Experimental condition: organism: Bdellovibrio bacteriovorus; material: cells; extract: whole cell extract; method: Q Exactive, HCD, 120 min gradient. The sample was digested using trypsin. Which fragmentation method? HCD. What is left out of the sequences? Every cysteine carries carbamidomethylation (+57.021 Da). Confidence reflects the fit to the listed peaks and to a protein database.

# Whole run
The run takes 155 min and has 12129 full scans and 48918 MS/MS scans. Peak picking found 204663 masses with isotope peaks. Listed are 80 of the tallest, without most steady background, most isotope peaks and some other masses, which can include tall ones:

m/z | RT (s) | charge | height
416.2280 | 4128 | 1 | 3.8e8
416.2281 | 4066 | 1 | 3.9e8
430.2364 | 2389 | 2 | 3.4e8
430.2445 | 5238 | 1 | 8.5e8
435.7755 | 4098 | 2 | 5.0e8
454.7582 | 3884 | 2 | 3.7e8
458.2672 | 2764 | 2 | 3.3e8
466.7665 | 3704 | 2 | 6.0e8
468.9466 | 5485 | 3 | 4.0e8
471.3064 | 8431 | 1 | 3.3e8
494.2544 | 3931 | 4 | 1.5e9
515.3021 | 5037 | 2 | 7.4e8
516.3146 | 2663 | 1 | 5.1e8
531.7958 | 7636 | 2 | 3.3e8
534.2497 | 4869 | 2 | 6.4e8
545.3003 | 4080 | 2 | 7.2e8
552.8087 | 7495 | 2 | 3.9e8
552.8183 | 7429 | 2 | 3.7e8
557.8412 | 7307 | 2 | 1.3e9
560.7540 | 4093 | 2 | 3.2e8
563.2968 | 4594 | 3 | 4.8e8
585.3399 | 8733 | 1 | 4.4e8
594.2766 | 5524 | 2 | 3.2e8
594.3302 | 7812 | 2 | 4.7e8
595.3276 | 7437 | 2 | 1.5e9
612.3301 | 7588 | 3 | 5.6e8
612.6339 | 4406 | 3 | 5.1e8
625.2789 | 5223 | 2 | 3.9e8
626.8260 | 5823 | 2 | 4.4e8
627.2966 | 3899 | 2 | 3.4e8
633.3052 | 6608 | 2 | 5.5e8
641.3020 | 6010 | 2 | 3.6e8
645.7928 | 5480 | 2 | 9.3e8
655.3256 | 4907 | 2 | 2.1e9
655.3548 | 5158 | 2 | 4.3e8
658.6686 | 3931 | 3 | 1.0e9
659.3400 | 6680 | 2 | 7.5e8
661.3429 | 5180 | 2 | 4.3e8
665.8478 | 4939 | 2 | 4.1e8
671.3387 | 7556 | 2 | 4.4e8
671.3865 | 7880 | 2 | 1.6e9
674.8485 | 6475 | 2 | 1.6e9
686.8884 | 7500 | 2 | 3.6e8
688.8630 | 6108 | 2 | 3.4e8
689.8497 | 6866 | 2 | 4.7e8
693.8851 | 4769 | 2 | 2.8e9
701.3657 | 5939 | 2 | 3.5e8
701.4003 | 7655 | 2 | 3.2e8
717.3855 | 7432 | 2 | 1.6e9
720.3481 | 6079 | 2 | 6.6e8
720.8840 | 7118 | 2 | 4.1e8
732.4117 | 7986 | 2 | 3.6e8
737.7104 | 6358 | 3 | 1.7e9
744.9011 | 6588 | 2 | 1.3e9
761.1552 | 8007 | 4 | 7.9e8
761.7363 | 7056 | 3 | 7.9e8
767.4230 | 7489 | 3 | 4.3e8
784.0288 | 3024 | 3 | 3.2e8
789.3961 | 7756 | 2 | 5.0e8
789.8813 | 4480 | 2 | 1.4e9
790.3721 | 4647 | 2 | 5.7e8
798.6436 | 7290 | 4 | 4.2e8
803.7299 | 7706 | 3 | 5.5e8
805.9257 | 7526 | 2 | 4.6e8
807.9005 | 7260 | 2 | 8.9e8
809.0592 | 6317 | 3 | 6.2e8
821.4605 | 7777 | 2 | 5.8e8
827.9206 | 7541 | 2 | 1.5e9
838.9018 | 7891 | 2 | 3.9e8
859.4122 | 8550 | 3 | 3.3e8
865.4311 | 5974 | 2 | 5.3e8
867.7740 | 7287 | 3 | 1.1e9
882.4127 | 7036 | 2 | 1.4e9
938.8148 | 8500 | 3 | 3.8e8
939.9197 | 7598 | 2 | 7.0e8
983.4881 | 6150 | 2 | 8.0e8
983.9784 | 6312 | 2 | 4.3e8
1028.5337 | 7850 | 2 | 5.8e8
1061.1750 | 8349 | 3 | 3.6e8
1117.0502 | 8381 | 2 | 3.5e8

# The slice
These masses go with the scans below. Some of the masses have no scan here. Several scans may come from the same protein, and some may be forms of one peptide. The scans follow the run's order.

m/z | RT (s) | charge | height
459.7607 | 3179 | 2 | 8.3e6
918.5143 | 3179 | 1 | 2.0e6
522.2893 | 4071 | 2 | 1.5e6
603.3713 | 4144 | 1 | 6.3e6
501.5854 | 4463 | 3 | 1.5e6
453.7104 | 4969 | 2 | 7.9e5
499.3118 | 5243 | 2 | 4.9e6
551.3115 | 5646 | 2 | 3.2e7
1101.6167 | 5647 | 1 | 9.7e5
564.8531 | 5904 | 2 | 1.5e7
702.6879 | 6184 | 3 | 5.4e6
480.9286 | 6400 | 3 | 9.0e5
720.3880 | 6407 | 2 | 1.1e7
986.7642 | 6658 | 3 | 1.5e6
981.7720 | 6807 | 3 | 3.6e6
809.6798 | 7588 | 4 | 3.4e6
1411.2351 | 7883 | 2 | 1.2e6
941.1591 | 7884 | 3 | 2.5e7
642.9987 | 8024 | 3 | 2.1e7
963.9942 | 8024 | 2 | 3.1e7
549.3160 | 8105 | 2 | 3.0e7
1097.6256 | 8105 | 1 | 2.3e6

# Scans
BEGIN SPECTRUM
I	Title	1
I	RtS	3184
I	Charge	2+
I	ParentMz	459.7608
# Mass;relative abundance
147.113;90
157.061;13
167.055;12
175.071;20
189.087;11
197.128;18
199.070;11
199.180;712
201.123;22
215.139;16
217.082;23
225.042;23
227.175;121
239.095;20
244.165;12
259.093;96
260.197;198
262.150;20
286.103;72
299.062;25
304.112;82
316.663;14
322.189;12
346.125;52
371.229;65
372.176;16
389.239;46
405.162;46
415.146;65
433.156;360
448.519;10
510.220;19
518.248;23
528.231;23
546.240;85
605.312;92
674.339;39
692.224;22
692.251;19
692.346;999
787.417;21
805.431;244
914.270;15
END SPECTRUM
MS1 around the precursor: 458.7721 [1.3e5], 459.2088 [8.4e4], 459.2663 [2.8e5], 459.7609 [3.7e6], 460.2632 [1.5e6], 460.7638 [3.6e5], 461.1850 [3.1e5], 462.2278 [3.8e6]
Interpreted peaks: 147.113: y1; 157.061: internal SS-H2O; 175.071: internal SS; 189.087: internal SE-CO; 199.070: internal SE-H2O; 199.180: a2; 201.123: internal IS; 217.082: internal SE; 227.175: b2; 259.093: internal EE; 260.197: y2; 286.103: internal SSE-H2O; 304.112: internal SSE; 346.125: internal SEE; 371.229: y3-H2O; 372.176: internal EEI; 389.239: y3; 433.156: internal SSEE; 605.312: y5; 674.339: y6-H2O; 692.346: y6; 787.417: y7-H2O; 805.431: y7
Peptide matches:
#1 IISSEEIK (confidence 0.99)

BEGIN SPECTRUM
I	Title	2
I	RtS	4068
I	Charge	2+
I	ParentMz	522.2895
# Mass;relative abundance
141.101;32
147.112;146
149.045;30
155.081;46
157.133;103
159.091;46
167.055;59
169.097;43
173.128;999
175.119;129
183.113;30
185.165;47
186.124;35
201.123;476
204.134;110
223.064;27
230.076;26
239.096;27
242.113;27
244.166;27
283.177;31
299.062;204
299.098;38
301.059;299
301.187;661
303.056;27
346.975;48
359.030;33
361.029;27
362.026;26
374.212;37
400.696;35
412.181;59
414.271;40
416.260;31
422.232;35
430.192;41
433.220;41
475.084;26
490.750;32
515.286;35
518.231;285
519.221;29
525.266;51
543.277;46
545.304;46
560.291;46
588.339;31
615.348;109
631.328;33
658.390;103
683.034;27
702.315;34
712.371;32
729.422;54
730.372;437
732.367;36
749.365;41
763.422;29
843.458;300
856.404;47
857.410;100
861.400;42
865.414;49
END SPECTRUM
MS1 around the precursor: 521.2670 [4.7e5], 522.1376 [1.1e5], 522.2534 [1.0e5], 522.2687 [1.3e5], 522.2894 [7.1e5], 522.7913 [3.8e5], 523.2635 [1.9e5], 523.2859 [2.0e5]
Interpreted peaks: 147.112: y1; 155.081: internal PG; 173.128: a2; 183.113: b2-H2O; 186.124: y2-H2O; 201.123: b2; 204.134: y2; 230.076: internal DGG; 283.177: y3-H2O; 301.187: y3; 414.271: y4; 422.232: y9^2; 515.286: a6; 525.266: b6-H2O; 543.277: b6; 615.348: y7; 730.372: y8; 843.458: y9
Peptide matches:
#1 TVLDGGSLPGK (confidence 0.99)

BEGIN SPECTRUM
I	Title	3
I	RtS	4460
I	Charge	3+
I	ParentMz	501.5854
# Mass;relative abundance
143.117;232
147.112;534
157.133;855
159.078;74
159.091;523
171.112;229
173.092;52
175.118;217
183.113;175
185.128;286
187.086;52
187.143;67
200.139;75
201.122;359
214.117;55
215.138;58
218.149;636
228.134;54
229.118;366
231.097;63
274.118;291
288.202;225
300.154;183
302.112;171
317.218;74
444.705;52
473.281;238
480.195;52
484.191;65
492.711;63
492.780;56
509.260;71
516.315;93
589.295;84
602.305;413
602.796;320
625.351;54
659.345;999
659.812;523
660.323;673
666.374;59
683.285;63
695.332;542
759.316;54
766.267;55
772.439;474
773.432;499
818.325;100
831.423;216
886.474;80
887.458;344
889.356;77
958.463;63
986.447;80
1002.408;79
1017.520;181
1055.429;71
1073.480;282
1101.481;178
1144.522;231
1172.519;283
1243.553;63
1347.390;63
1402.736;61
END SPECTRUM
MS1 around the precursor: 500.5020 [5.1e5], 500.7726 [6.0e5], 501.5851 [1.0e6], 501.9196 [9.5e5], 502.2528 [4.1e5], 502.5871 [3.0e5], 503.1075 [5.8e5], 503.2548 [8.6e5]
Interpreted peaks: 147.112: y1; 157.133: a2; 159.091: immonium W; 185.128: b2; 200.139: y2-H2O; 201.122: y2-NH3; 218.149: y2; 300.154: b3; 317.218: y3; 444.705: b7^2; 509.260: y9^2; 602.305: y10^2; 659.812: y11^2; 695.332: y12^2; 886.474: y8; 1017.520: y9
Peptide matches:
#1 LADWMDRNPSVAK (confidence 0.98)

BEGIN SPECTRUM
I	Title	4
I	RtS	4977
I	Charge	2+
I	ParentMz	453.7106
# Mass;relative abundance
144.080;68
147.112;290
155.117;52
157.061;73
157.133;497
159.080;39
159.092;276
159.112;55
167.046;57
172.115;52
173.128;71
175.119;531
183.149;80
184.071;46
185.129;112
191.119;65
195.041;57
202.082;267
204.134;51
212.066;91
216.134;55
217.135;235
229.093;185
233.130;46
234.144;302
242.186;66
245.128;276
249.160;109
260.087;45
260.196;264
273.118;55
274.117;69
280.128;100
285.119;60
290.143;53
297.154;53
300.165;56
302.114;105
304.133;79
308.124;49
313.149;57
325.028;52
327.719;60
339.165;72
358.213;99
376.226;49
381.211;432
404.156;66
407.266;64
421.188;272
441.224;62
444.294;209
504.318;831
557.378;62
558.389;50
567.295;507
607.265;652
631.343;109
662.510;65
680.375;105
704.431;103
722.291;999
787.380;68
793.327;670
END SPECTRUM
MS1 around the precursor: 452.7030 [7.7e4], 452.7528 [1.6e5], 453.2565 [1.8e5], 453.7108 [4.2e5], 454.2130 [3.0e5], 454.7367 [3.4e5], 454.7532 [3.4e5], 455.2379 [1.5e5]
Relative to scan 3, this peptide measures about 596.33 Da lighter. Shared peaks include that scan's b2. Moved by the same mass, divided by the ion's charge: that scan's y8 to 290.143 (y2 here), y9 to 421.188 (y3 here), y10^2 to 304.133 (y4^2 here).
Interpreted peaks: 157.133: a2; 159.092: immonium W; 175.119: y1; 185.129: b2; 273.118: y2-NH3; 290.143: y2; 304.133: y4^2; 404.156: y3-NH3; 421.188: y3; 607.265: y4; 722.291: y5; 793.327: y6
Peptide matches:
#1 LADWMDR (confidence 0.99)

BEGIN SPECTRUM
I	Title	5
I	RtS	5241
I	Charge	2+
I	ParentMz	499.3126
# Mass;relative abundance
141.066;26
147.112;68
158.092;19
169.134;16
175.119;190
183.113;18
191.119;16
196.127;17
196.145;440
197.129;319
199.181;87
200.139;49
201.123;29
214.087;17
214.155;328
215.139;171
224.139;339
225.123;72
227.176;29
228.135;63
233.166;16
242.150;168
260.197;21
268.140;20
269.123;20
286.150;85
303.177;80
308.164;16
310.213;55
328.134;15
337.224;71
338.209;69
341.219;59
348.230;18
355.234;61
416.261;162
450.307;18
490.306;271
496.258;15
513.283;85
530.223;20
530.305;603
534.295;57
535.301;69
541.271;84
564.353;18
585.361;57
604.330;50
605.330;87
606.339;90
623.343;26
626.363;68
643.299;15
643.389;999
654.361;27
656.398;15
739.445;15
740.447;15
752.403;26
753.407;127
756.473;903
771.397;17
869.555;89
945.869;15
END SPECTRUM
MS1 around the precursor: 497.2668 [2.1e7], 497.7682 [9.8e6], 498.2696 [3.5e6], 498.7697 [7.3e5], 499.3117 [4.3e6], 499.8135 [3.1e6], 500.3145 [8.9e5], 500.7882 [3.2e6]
Interpreted peaks: 158.092: y1-NH3; 175.119: y1; 199.181: internal LI-CO; 200.139: internal LN-CO; 214.155: a2; 224.139: b2-H2O; 225.123: b2-NH3; 227.176: internal LI; 228.135: internal LN; 242.150: b2; 286.150: y2-NH3; 303.177: y2; 337.224: b3-H2O; 338.209: b3-NH3; 341.219: internal ILN; 355.234: b3; 416.261: y3; 450.307: b4-H2O; 490.306: precursor-H2O^2; 513.283: y4-NH3; 530.305: y4; 564.353: b5-H2O; 626.363: y5-NH3; 643.389: y5; 739.445: y6-NH3; 756.473: y6; 869.555: y7
Peptide matches:
#1 QLILNIQR (confidence 0.99)

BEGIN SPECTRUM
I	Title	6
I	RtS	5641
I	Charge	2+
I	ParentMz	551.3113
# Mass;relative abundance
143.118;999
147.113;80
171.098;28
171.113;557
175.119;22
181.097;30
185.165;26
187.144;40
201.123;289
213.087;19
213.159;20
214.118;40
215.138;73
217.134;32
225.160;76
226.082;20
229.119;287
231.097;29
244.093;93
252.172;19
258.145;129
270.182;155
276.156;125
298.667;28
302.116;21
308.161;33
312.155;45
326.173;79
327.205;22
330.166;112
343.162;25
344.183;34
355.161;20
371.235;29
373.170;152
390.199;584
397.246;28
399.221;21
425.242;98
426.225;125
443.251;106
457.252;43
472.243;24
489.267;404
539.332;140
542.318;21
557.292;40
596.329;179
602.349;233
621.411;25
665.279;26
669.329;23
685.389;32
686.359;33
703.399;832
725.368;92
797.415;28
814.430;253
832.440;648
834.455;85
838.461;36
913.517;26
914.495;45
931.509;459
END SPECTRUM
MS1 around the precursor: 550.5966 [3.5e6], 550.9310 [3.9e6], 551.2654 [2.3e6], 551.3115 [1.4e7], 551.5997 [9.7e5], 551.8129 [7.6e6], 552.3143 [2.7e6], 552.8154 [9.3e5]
Interpreted peaks: 143.118: a2; 147.113: y1; 171.113: b2; 185.165: internal IV-CO; 187.144: internal TL-CO; 201.123: internal VE-CO; 213.087: internal ET-H2O; 213.159: internal IV; 214.118: internal VN; 215.138: internal TL; 226.082: internal NE-H2O; 229.119: internal VE; 231.097: internal ET; 244.093: internal NE; 252.172: b3-H2O; 258.145: y2-H2O; 270.182: b3; 276.156: y2; 312.155: internal VET-H2O; 326.173: internal ETL-H2O; 327.205: internal LVN; 330.166: internal VET; 343.162: internal VNE; 344.183: internal ETL; 373.170: y3-NH3; 390.199: y3; 399.221: b4; 443.251: internal IVET; 457.252: y8-H2O^2; 472.243: y4-NH3; 489.267: y4; 602.349: y5; 685.389: y6-H2O; 703.399: y6; 814.430: y7-H2O; 832.440: y7; 931.509: y8
Peptide matches:
#1 GIVETLVNEK (confidence 0.99)

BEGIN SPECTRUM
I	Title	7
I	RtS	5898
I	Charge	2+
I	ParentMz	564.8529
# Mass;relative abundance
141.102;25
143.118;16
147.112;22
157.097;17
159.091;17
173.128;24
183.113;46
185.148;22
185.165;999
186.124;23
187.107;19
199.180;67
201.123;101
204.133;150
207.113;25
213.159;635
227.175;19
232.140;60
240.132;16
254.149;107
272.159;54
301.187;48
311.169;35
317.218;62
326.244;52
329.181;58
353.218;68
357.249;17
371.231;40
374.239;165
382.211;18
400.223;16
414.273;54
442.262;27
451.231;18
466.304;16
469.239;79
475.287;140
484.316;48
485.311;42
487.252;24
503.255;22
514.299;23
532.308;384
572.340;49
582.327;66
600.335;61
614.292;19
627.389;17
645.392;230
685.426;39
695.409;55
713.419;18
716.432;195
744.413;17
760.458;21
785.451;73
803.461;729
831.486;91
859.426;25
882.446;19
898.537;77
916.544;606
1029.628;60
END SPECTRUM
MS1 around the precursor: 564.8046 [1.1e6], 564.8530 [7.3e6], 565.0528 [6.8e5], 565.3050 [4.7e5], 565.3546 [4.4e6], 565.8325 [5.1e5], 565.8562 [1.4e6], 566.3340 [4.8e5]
Interpreted peaks: 147.112: y1; 173.128: internal IS-CO; 183.113: internal IS-H2O; 185.165: a2; 186.124: y2-H2O; 187.107: y2-NH3; 199.180: internal II-CO; 201.123: internal IS; 204.133: y2; 213.159: b2; 227.175: internal II; 254.149: internal ISA-H2O; 272.159: internal ISA; 317.218: y3; 326.244: b3; 329.181: internal SALG; 374.239: y4; 466.304: b5-H2O; 475.287: y5; 484.316: b5; 514.299: y6-H2O; 532.308: y6; 645.392: y7; 716.432: y8; 785.451: y9-H2O; 803.461: y9; 898.537: y10-H2O; 916.544: y10; 1029.628: y11
Peptide matches:
#1 VIISALGTGIGK (confidence 0.99)

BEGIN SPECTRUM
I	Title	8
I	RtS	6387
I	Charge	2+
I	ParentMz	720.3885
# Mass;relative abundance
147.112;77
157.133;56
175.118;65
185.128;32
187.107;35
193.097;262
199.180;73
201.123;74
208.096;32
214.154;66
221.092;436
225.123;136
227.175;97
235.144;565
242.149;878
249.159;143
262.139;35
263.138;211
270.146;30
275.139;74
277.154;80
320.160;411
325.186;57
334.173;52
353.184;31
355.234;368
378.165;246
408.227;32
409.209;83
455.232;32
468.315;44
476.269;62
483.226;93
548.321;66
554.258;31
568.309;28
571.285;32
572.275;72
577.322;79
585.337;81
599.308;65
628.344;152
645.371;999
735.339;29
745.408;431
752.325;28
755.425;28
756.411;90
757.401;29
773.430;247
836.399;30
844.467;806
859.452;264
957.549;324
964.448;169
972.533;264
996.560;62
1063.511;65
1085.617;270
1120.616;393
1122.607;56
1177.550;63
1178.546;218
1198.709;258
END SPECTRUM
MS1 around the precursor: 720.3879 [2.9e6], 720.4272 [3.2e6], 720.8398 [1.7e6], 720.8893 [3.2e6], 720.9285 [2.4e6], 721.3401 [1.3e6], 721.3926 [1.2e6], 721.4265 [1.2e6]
Interpreted peaks: 157.133: internal IA-CO; 175.118: y1; 185.128: internal IA; 193.097: a2; 221.092: b2; 235.144: internal YV-CO; 249.159: internal YI-CO; 263.138: internal YV; 277.154: internal YI; 320.160: b3; 455.232: a4; 483.226: b4; 548.321: y4; 628.344: y5-NH3; 645.371: y5; 756.411: y6-NH3; 773.430: y6; 844.467: y7; 957.549: y8; 1120.616: y9
Peptide matches:
#1 GYVYIAQPPLYR (confidence 0.99)
Probably mixed in: LQIIINPATTVEK [z=2] - 147.112: y1; 242.149: b2; 355.234: b3; 468.315: b4; 476.269: y4; 577.322: y5; 745.408: y7; 859.452: y8; 972.533: y9; 1085.617: y10; 1198.709: y11

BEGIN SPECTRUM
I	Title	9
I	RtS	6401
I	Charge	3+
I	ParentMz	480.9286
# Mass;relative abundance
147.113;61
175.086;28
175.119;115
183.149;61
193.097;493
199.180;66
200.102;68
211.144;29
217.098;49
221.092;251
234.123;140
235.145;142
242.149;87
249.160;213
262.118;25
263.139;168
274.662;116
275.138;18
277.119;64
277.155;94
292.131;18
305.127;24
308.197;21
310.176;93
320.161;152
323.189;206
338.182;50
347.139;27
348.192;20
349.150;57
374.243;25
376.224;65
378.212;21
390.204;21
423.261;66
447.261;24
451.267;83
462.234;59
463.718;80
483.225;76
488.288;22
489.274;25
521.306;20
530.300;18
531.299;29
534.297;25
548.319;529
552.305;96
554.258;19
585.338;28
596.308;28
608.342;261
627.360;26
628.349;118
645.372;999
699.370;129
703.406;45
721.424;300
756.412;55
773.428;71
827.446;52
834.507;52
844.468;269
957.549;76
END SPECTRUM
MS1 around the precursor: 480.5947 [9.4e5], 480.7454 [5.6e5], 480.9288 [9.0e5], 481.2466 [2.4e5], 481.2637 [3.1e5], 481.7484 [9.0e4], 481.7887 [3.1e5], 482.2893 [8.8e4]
Interpreted peaks: 175.119: y1; 183.149: internal PL-CO; 193.097: a2; 200.102: internal AQ; 211.144: internal PL; 221.092: b2; 235.145: internal YV-CO; 249.160: internal YI-CO; 263.139: internal YV; 274.662: y4^2; 277.155: internal YI; 308.197: internal PPL; 320.161: b3; 323.189: y5^2; 338.182: y2; 348.192: internal YIA; 376.224: internal VYI; 447.261: internal VYIA; 451.267: y3; 483.225: b4; 548.319: y4; 596.308: b5; 628.349: y5-NH3; 645.372: y5; 773.428: y6; 827.446: y7-NH3; 844.468: y7; 957.549: y8
Peptide matches:
#1 GYVYIAQPPLYR as its M+1 isotope (confidence 0.99)

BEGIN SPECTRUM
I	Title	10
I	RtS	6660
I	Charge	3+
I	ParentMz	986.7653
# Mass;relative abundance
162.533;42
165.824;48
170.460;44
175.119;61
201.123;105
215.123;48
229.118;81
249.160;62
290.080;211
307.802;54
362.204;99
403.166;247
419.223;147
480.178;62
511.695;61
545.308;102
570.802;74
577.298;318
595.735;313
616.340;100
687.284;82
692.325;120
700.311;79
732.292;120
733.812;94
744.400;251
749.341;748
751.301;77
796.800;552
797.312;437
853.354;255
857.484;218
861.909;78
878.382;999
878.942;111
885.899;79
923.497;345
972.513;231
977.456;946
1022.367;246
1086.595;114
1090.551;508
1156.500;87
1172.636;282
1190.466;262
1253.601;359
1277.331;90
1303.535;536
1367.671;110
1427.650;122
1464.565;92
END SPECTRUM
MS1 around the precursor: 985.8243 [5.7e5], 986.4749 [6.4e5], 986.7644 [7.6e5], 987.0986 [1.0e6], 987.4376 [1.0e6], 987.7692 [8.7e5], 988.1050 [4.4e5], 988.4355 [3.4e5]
Interpreted peaks: 201.123: y2-NH3; 229.118: internal VE; 290.080: internal CE; 362.204: y4; 403.166: internal LCE; 419.223: y5; 511.695: b8^2; 577.298: y7; 595.735: b10^2; 692.325: y8; 732.292: b12^2; 749.341: y9; 796.800: b13^2; 853.354: b14^2; 878.382: y10; 977.456: y11; 1022.367: b8; 1090.551: y12; 1190.466: b10; 1253.601: y13; 1303.535: b11
Peptide matches:
#1 M[Oxidation]ADCQERDPALCELYLVEGDSAGGSAK (confidence 0.99)

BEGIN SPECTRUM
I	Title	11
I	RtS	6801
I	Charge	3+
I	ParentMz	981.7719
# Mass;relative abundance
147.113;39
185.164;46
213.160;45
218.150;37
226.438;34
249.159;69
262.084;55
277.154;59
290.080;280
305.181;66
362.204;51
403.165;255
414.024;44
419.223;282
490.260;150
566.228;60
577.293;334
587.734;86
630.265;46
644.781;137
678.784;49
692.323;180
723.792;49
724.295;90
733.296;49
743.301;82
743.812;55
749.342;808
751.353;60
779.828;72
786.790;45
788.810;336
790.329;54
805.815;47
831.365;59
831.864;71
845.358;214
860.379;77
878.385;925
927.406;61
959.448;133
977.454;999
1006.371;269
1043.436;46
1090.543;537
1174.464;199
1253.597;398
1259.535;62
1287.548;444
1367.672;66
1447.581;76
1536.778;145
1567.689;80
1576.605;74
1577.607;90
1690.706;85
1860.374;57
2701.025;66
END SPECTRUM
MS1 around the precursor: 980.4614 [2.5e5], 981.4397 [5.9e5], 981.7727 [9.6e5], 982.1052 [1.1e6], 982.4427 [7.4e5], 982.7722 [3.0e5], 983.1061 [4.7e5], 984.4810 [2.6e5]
Interpreted peaks: 147.113: y1; 185.164: internal LV-CO; 213.160: internal LV; 218.150: y2; 249.159: internal LY-CO; 262.084: internal CE-CO; 277.154: internal LY; 290.080: internal CE; 305.181: y3; 362.204: y4; 403.165: internal LCE; 419.223: y5; 490.260: y6; 566.228: internal CELY; 577.293: y7; 587.734: b10^2; 692.323: y8; 724.295: b12^2; 749.342: y9; 788.810: b13^2; 845.358: b14^2; 860.379: y10-H2O; 878.385: y10; 959.448: y11-H2O; 977.454: y11; 1006.371: b8; 1090.543: y12; 1174.464: b10; 1253.597: y13; 1287.548: b11; 1447.581: b12; 1576.605: b13; 1577.607: b13 iso1
Peptide matches:
#1 MADCQERDPALCELYLVEGDSAGGSAK as its M+1 isotope (confidence 0.99)

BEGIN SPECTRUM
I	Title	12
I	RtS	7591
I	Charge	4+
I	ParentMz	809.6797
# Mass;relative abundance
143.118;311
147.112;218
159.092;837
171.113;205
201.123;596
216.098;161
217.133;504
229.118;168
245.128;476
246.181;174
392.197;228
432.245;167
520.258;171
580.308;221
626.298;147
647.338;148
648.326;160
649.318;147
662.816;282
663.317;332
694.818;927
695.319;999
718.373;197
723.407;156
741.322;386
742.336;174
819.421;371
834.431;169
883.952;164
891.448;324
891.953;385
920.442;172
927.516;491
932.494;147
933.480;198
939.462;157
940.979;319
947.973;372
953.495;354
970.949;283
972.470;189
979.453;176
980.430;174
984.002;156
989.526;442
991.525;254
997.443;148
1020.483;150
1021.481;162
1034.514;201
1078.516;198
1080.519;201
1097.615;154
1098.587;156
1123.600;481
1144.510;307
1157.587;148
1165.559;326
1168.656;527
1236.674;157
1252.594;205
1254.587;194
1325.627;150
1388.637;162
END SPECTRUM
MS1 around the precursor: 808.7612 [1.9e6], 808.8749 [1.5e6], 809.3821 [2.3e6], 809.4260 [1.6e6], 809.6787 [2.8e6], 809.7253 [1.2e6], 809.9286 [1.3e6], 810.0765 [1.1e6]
Interpreted peaks: 147.112: y1; 159.092: immonium W; 246.181: y2; 432.245: y4; 723.407: y6; 819.421: b15-NH3^2; 834.431: y15^2; 891.448: y16^2; 891.953: y16^2 iso1; 927.516: b8; 940.979: y17^2; 953.495: y8; 1097.615: b10; 1123.600: y10; 1168.656: b11; 1236.674: y11
Peptide matches:
#1 KIEQVLTDLGAWVNSDQTLGITEYKGEVK as its M+1 isotope (confidence 0.90)

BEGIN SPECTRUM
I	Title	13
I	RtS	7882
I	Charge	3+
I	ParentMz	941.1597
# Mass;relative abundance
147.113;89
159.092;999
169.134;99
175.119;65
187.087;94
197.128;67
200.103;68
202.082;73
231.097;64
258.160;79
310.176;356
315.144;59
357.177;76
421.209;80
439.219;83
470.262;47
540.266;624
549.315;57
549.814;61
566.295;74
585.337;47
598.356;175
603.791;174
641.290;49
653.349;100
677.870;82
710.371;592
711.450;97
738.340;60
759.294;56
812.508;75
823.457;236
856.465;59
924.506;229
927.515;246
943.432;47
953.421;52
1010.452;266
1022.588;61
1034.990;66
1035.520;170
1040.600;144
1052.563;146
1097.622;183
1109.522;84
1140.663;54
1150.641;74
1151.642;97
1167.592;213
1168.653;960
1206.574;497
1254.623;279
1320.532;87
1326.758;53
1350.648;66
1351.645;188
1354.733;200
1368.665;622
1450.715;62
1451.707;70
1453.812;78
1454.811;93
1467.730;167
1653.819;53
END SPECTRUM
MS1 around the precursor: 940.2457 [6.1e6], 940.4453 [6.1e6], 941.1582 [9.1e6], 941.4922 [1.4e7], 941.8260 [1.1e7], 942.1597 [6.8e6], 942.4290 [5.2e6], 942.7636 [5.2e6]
Interpreted peaks: 147.113: y1; 159.092: immonium W; 202.082: internal NS; 231.097: internal TE; 310.176: y2; 315.144: internal GAW; 357.177: internal EQV; 421.209: y3-H2O; 439.219: y3; 470.262: internal IEQV; 540.266: y4; 549.315: b10^2; 549.814: b10^2 iso1; 598.356: b5; 653.349: y5; 677.870: b12^2; 710.371: y6; 823.457: y7; 924.506: y8; 927.515: b8; 1022.588: b9-H2O; 1040.600: b9; 1052.563: y9; 1097.622: b10; 1140.663: a11; 1150.641: b11-H2O; 1151.642: b11-NH3; 1167.592: y10; 1168.653: b11; 1254.623: y11; 1350.648: y12-H2O; 1351.645: y12-NH3; 1354.733: b12; 1368.665: y12; 1450.715: y13-NH3; 1451.707: y13-NH3 iso1; 1453.812: b13; 1454.811: b13 iso1; 1467.730: y13; 1653.819: y14
Peptide matches:
#1 KIEQVLTDLGAWVNSDQTLGITEYK (confidence 0.99)

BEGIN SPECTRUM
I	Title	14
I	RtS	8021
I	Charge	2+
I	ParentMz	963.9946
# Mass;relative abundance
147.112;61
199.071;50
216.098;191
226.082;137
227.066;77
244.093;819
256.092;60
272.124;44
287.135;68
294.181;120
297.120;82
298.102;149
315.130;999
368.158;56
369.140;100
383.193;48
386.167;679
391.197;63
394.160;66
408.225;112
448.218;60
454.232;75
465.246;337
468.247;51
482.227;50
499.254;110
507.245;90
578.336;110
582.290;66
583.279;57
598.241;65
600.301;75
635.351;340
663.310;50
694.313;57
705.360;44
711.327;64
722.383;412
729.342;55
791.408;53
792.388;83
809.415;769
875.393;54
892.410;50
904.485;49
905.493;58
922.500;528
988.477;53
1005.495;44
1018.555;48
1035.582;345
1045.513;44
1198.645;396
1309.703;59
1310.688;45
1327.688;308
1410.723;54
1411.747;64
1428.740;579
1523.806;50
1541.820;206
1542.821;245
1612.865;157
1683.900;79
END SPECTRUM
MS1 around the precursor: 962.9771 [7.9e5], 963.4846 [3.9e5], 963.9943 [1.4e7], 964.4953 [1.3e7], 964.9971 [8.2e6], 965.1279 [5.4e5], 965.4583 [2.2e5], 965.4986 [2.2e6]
Interpreted peaks: 147.112: y1; 216.098: a2; 226.082: b2-H2O; 227.066: b2-NH3; 244.093: b2; 272.124: internal EAA; 287.135: a3; 294.181: y2; 297.120: b3-H2O; 298.102: b3-NH3; 315.130: b3; 368.158: b4-H2O; 369.140: b4-NH3; 386.167: b4; 391.197: y3-NH3; 394.160: internal TEY; 408.225: y3; 448.218: y4-NH3; 465.246: y4; 482.227: b5-NH3; 499.254: b5; 507.245: internal LTEY; 578.336: y5; 582.290: b6-H2O; 583.279: b6-NH3; 600.301: b6; 635.351: y6; 705.360: y7-NH3; 711.327: b7-H2O; 722.383: y7; 729.342: b7; 791.408: y8-H2O; 792.388: y8-NH3; 809.415: y8; 892.410: b8; 904.485: y9-H2O; 922.500: y9; 1005.495: b9; 1018.555: y10-NH3; 1035.582: y10; 1198.645: y11; 1327.688: y12; 1410.723: y13-H2O; 1428.740: y13; 1523.806: y14-H2O; 1541.820: y14; 1542.821: y14 iso1; 1612.865: y15; 1683.900: y16
Peptide matches:
#1 NEAALTEYLLSSGLGNFK (confidence 0.99)

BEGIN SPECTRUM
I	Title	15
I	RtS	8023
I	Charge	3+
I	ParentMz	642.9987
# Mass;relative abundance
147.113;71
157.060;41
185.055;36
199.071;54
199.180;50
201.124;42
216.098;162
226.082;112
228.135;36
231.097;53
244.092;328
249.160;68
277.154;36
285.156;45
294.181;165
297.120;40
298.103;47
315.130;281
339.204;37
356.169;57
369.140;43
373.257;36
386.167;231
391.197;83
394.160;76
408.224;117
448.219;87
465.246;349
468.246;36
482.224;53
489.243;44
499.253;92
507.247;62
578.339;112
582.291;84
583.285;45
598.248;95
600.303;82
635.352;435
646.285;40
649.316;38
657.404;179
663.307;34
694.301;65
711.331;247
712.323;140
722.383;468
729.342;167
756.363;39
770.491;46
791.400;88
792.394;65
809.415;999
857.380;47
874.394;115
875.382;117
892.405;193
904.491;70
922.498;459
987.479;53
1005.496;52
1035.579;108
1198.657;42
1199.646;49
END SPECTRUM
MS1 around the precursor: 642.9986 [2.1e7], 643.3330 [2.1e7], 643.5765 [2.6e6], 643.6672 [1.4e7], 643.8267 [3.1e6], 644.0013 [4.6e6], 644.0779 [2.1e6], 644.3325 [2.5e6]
Same neutral mass as scan 14, at another charge and at about the same time. Recurring here: scan 14's y3, y4, y6, y7, y8, y9, y10 and y11.
Interpreted peaks: 147.113: y1; 201.124: internal LS; 216.098: a2; 226.082: b2-H2O; 228.135: internal GLG; 231.097: internal TE; 244.092: b2; 277.154: y2-NH3; 285.156: internal LGN; 294.181: y2; 297.120: b3-H2O; 298.103: b3-NH3; 315.130: b3; 369.140: b4-NH3; 386.167: b4; 391.197: y3-NH3; 394.160: internal TEY; 408.224: y3; 448.219: y4-NH3; 465.246: y4; 482.224: b5-NH3; 499.253: b5; 507.247: internal LTEY; 582.291: b6-H2O; 600.303: b6; 635.352: y6; 711.331: b7-H2O; 722.383: y7; 729.342: b7; 791.400: y8-H2O; 792.394: y8-NH3; 809.415: y8; 874.394: b8-H2O; 875.382: b8-NH3; 892.405: b8; 904.491: y9-H2O; 922.498: y9; 987.479: b9-H2O; 1005.496: b9; 1035.579: y10; 1198.657: y11
Peptide matches:
#1 NEAALTEYLLSSGLGNFK (confidence 0.99)

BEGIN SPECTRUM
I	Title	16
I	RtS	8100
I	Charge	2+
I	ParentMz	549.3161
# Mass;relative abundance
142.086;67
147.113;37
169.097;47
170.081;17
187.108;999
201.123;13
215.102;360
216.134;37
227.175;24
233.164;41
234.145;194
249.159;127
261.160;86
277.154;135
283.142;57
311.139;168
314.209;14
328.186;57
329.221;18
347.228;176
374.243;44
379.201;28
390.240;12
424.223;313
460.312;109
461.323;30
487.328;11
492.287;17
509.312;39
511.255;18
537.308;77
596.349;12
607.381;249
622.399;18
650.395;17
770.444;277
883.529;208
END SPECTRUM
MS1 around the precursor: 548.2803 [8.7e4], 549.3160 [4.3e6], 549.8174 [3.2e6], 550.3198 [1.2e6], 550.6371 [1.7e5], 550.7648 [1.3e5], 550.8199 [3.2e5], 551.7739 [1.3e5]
Interpreted peaks: 147.113: y1; 187.108: a2; 201.123: internal LS; 215.102: b2; 216.134: y2-H2O; 227.175: internal LL; 233.164: internal FL-CO; 234.145: y2; 249.159: internal LY-CO; 261.160: internal FL; 277.154: internal LY; 283.142: internal YF-CO; 311.139: internal YF; 314.209: internal LLS; 328.186: b3; 329.221: y3-H2O; 347.228: y3; 374.243: internal FLL; 424.223: internal LYF; 460.312: y4; 537.308: internal LYFL; 607.381: y5; 770.444: y6; 883.529: y7
Peptide matches:
#1 DVLYFLLSK (confidence 0.99)

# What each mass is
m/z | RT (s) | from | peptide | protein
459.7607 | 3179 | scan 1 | IISSEEIK | gyrB
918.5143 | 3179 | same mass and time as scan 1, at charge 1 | IISSEEIK | gyrB
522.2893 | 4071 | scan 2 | TVLDGGSLPGK | gyrB
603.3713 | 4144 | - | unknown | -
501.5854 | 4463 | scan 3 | LADWMDRNPSVAK | gyrB
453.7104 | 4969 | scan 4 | LADWMDR | gyrB
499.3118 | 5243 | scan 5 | QLILNIQR | gyrB
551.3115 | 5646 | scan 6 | GIVETLVNEK | gyrB
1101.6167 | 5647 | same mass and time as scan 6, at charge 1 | GIVETLVNEK | gyrB
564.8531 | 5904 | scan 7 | VIISALGTGIGK | gyrB
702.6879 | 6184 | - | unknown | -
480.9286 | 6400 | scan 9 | GYVYIAQPPLYR as its M+1 isotope | gyrB
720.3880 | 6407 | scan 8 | GYVYIAQPPLYR | gyrB
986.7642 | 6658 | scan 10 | M[Oxidation]ADCQERDPALCELYLVEGDSAGGSAK | gyrB
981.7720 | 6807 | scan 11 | MADCQERDPALCELYLVEGDSAGGSAK as its M+1 isotope | gyrB
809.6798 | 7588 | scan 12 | KIEQVLTDLGAWVNSDQTLGITEYKGEVK as its M+1 isotope | gyrB
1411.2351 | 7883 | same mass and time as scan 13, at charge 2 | KIEQVLTDLGAWVNSDQTLGITEYK | gyrB
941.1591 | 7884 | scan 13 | KIEQVLTDLGAWVNSDQTLGITEYK | gyrB
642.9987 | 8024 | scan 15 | NEAALTEYLLSSGLGNFK | gyrB
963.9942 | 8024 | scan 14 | NEAALTEYLLSSGLGNFK | gyrB
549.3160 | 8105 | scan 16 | DVLYFLLSK | gyrB
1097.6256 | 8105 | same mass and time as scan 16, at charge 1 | DVLYFLLSK | gyrB

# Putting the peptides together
- Scans 1, 2, 3, 4, 5, 6, 7, 8, 9, 10, 11, 12, 13, 14, 15 and 16: 13 peptides of DNA gyrase subunit B (gyrB, Q6MRR8). These scans cover residues 351-373, 400-437, 465-484, 529-540, 552-569, 583-590, 605-613 and 626-654 of its 806 residues.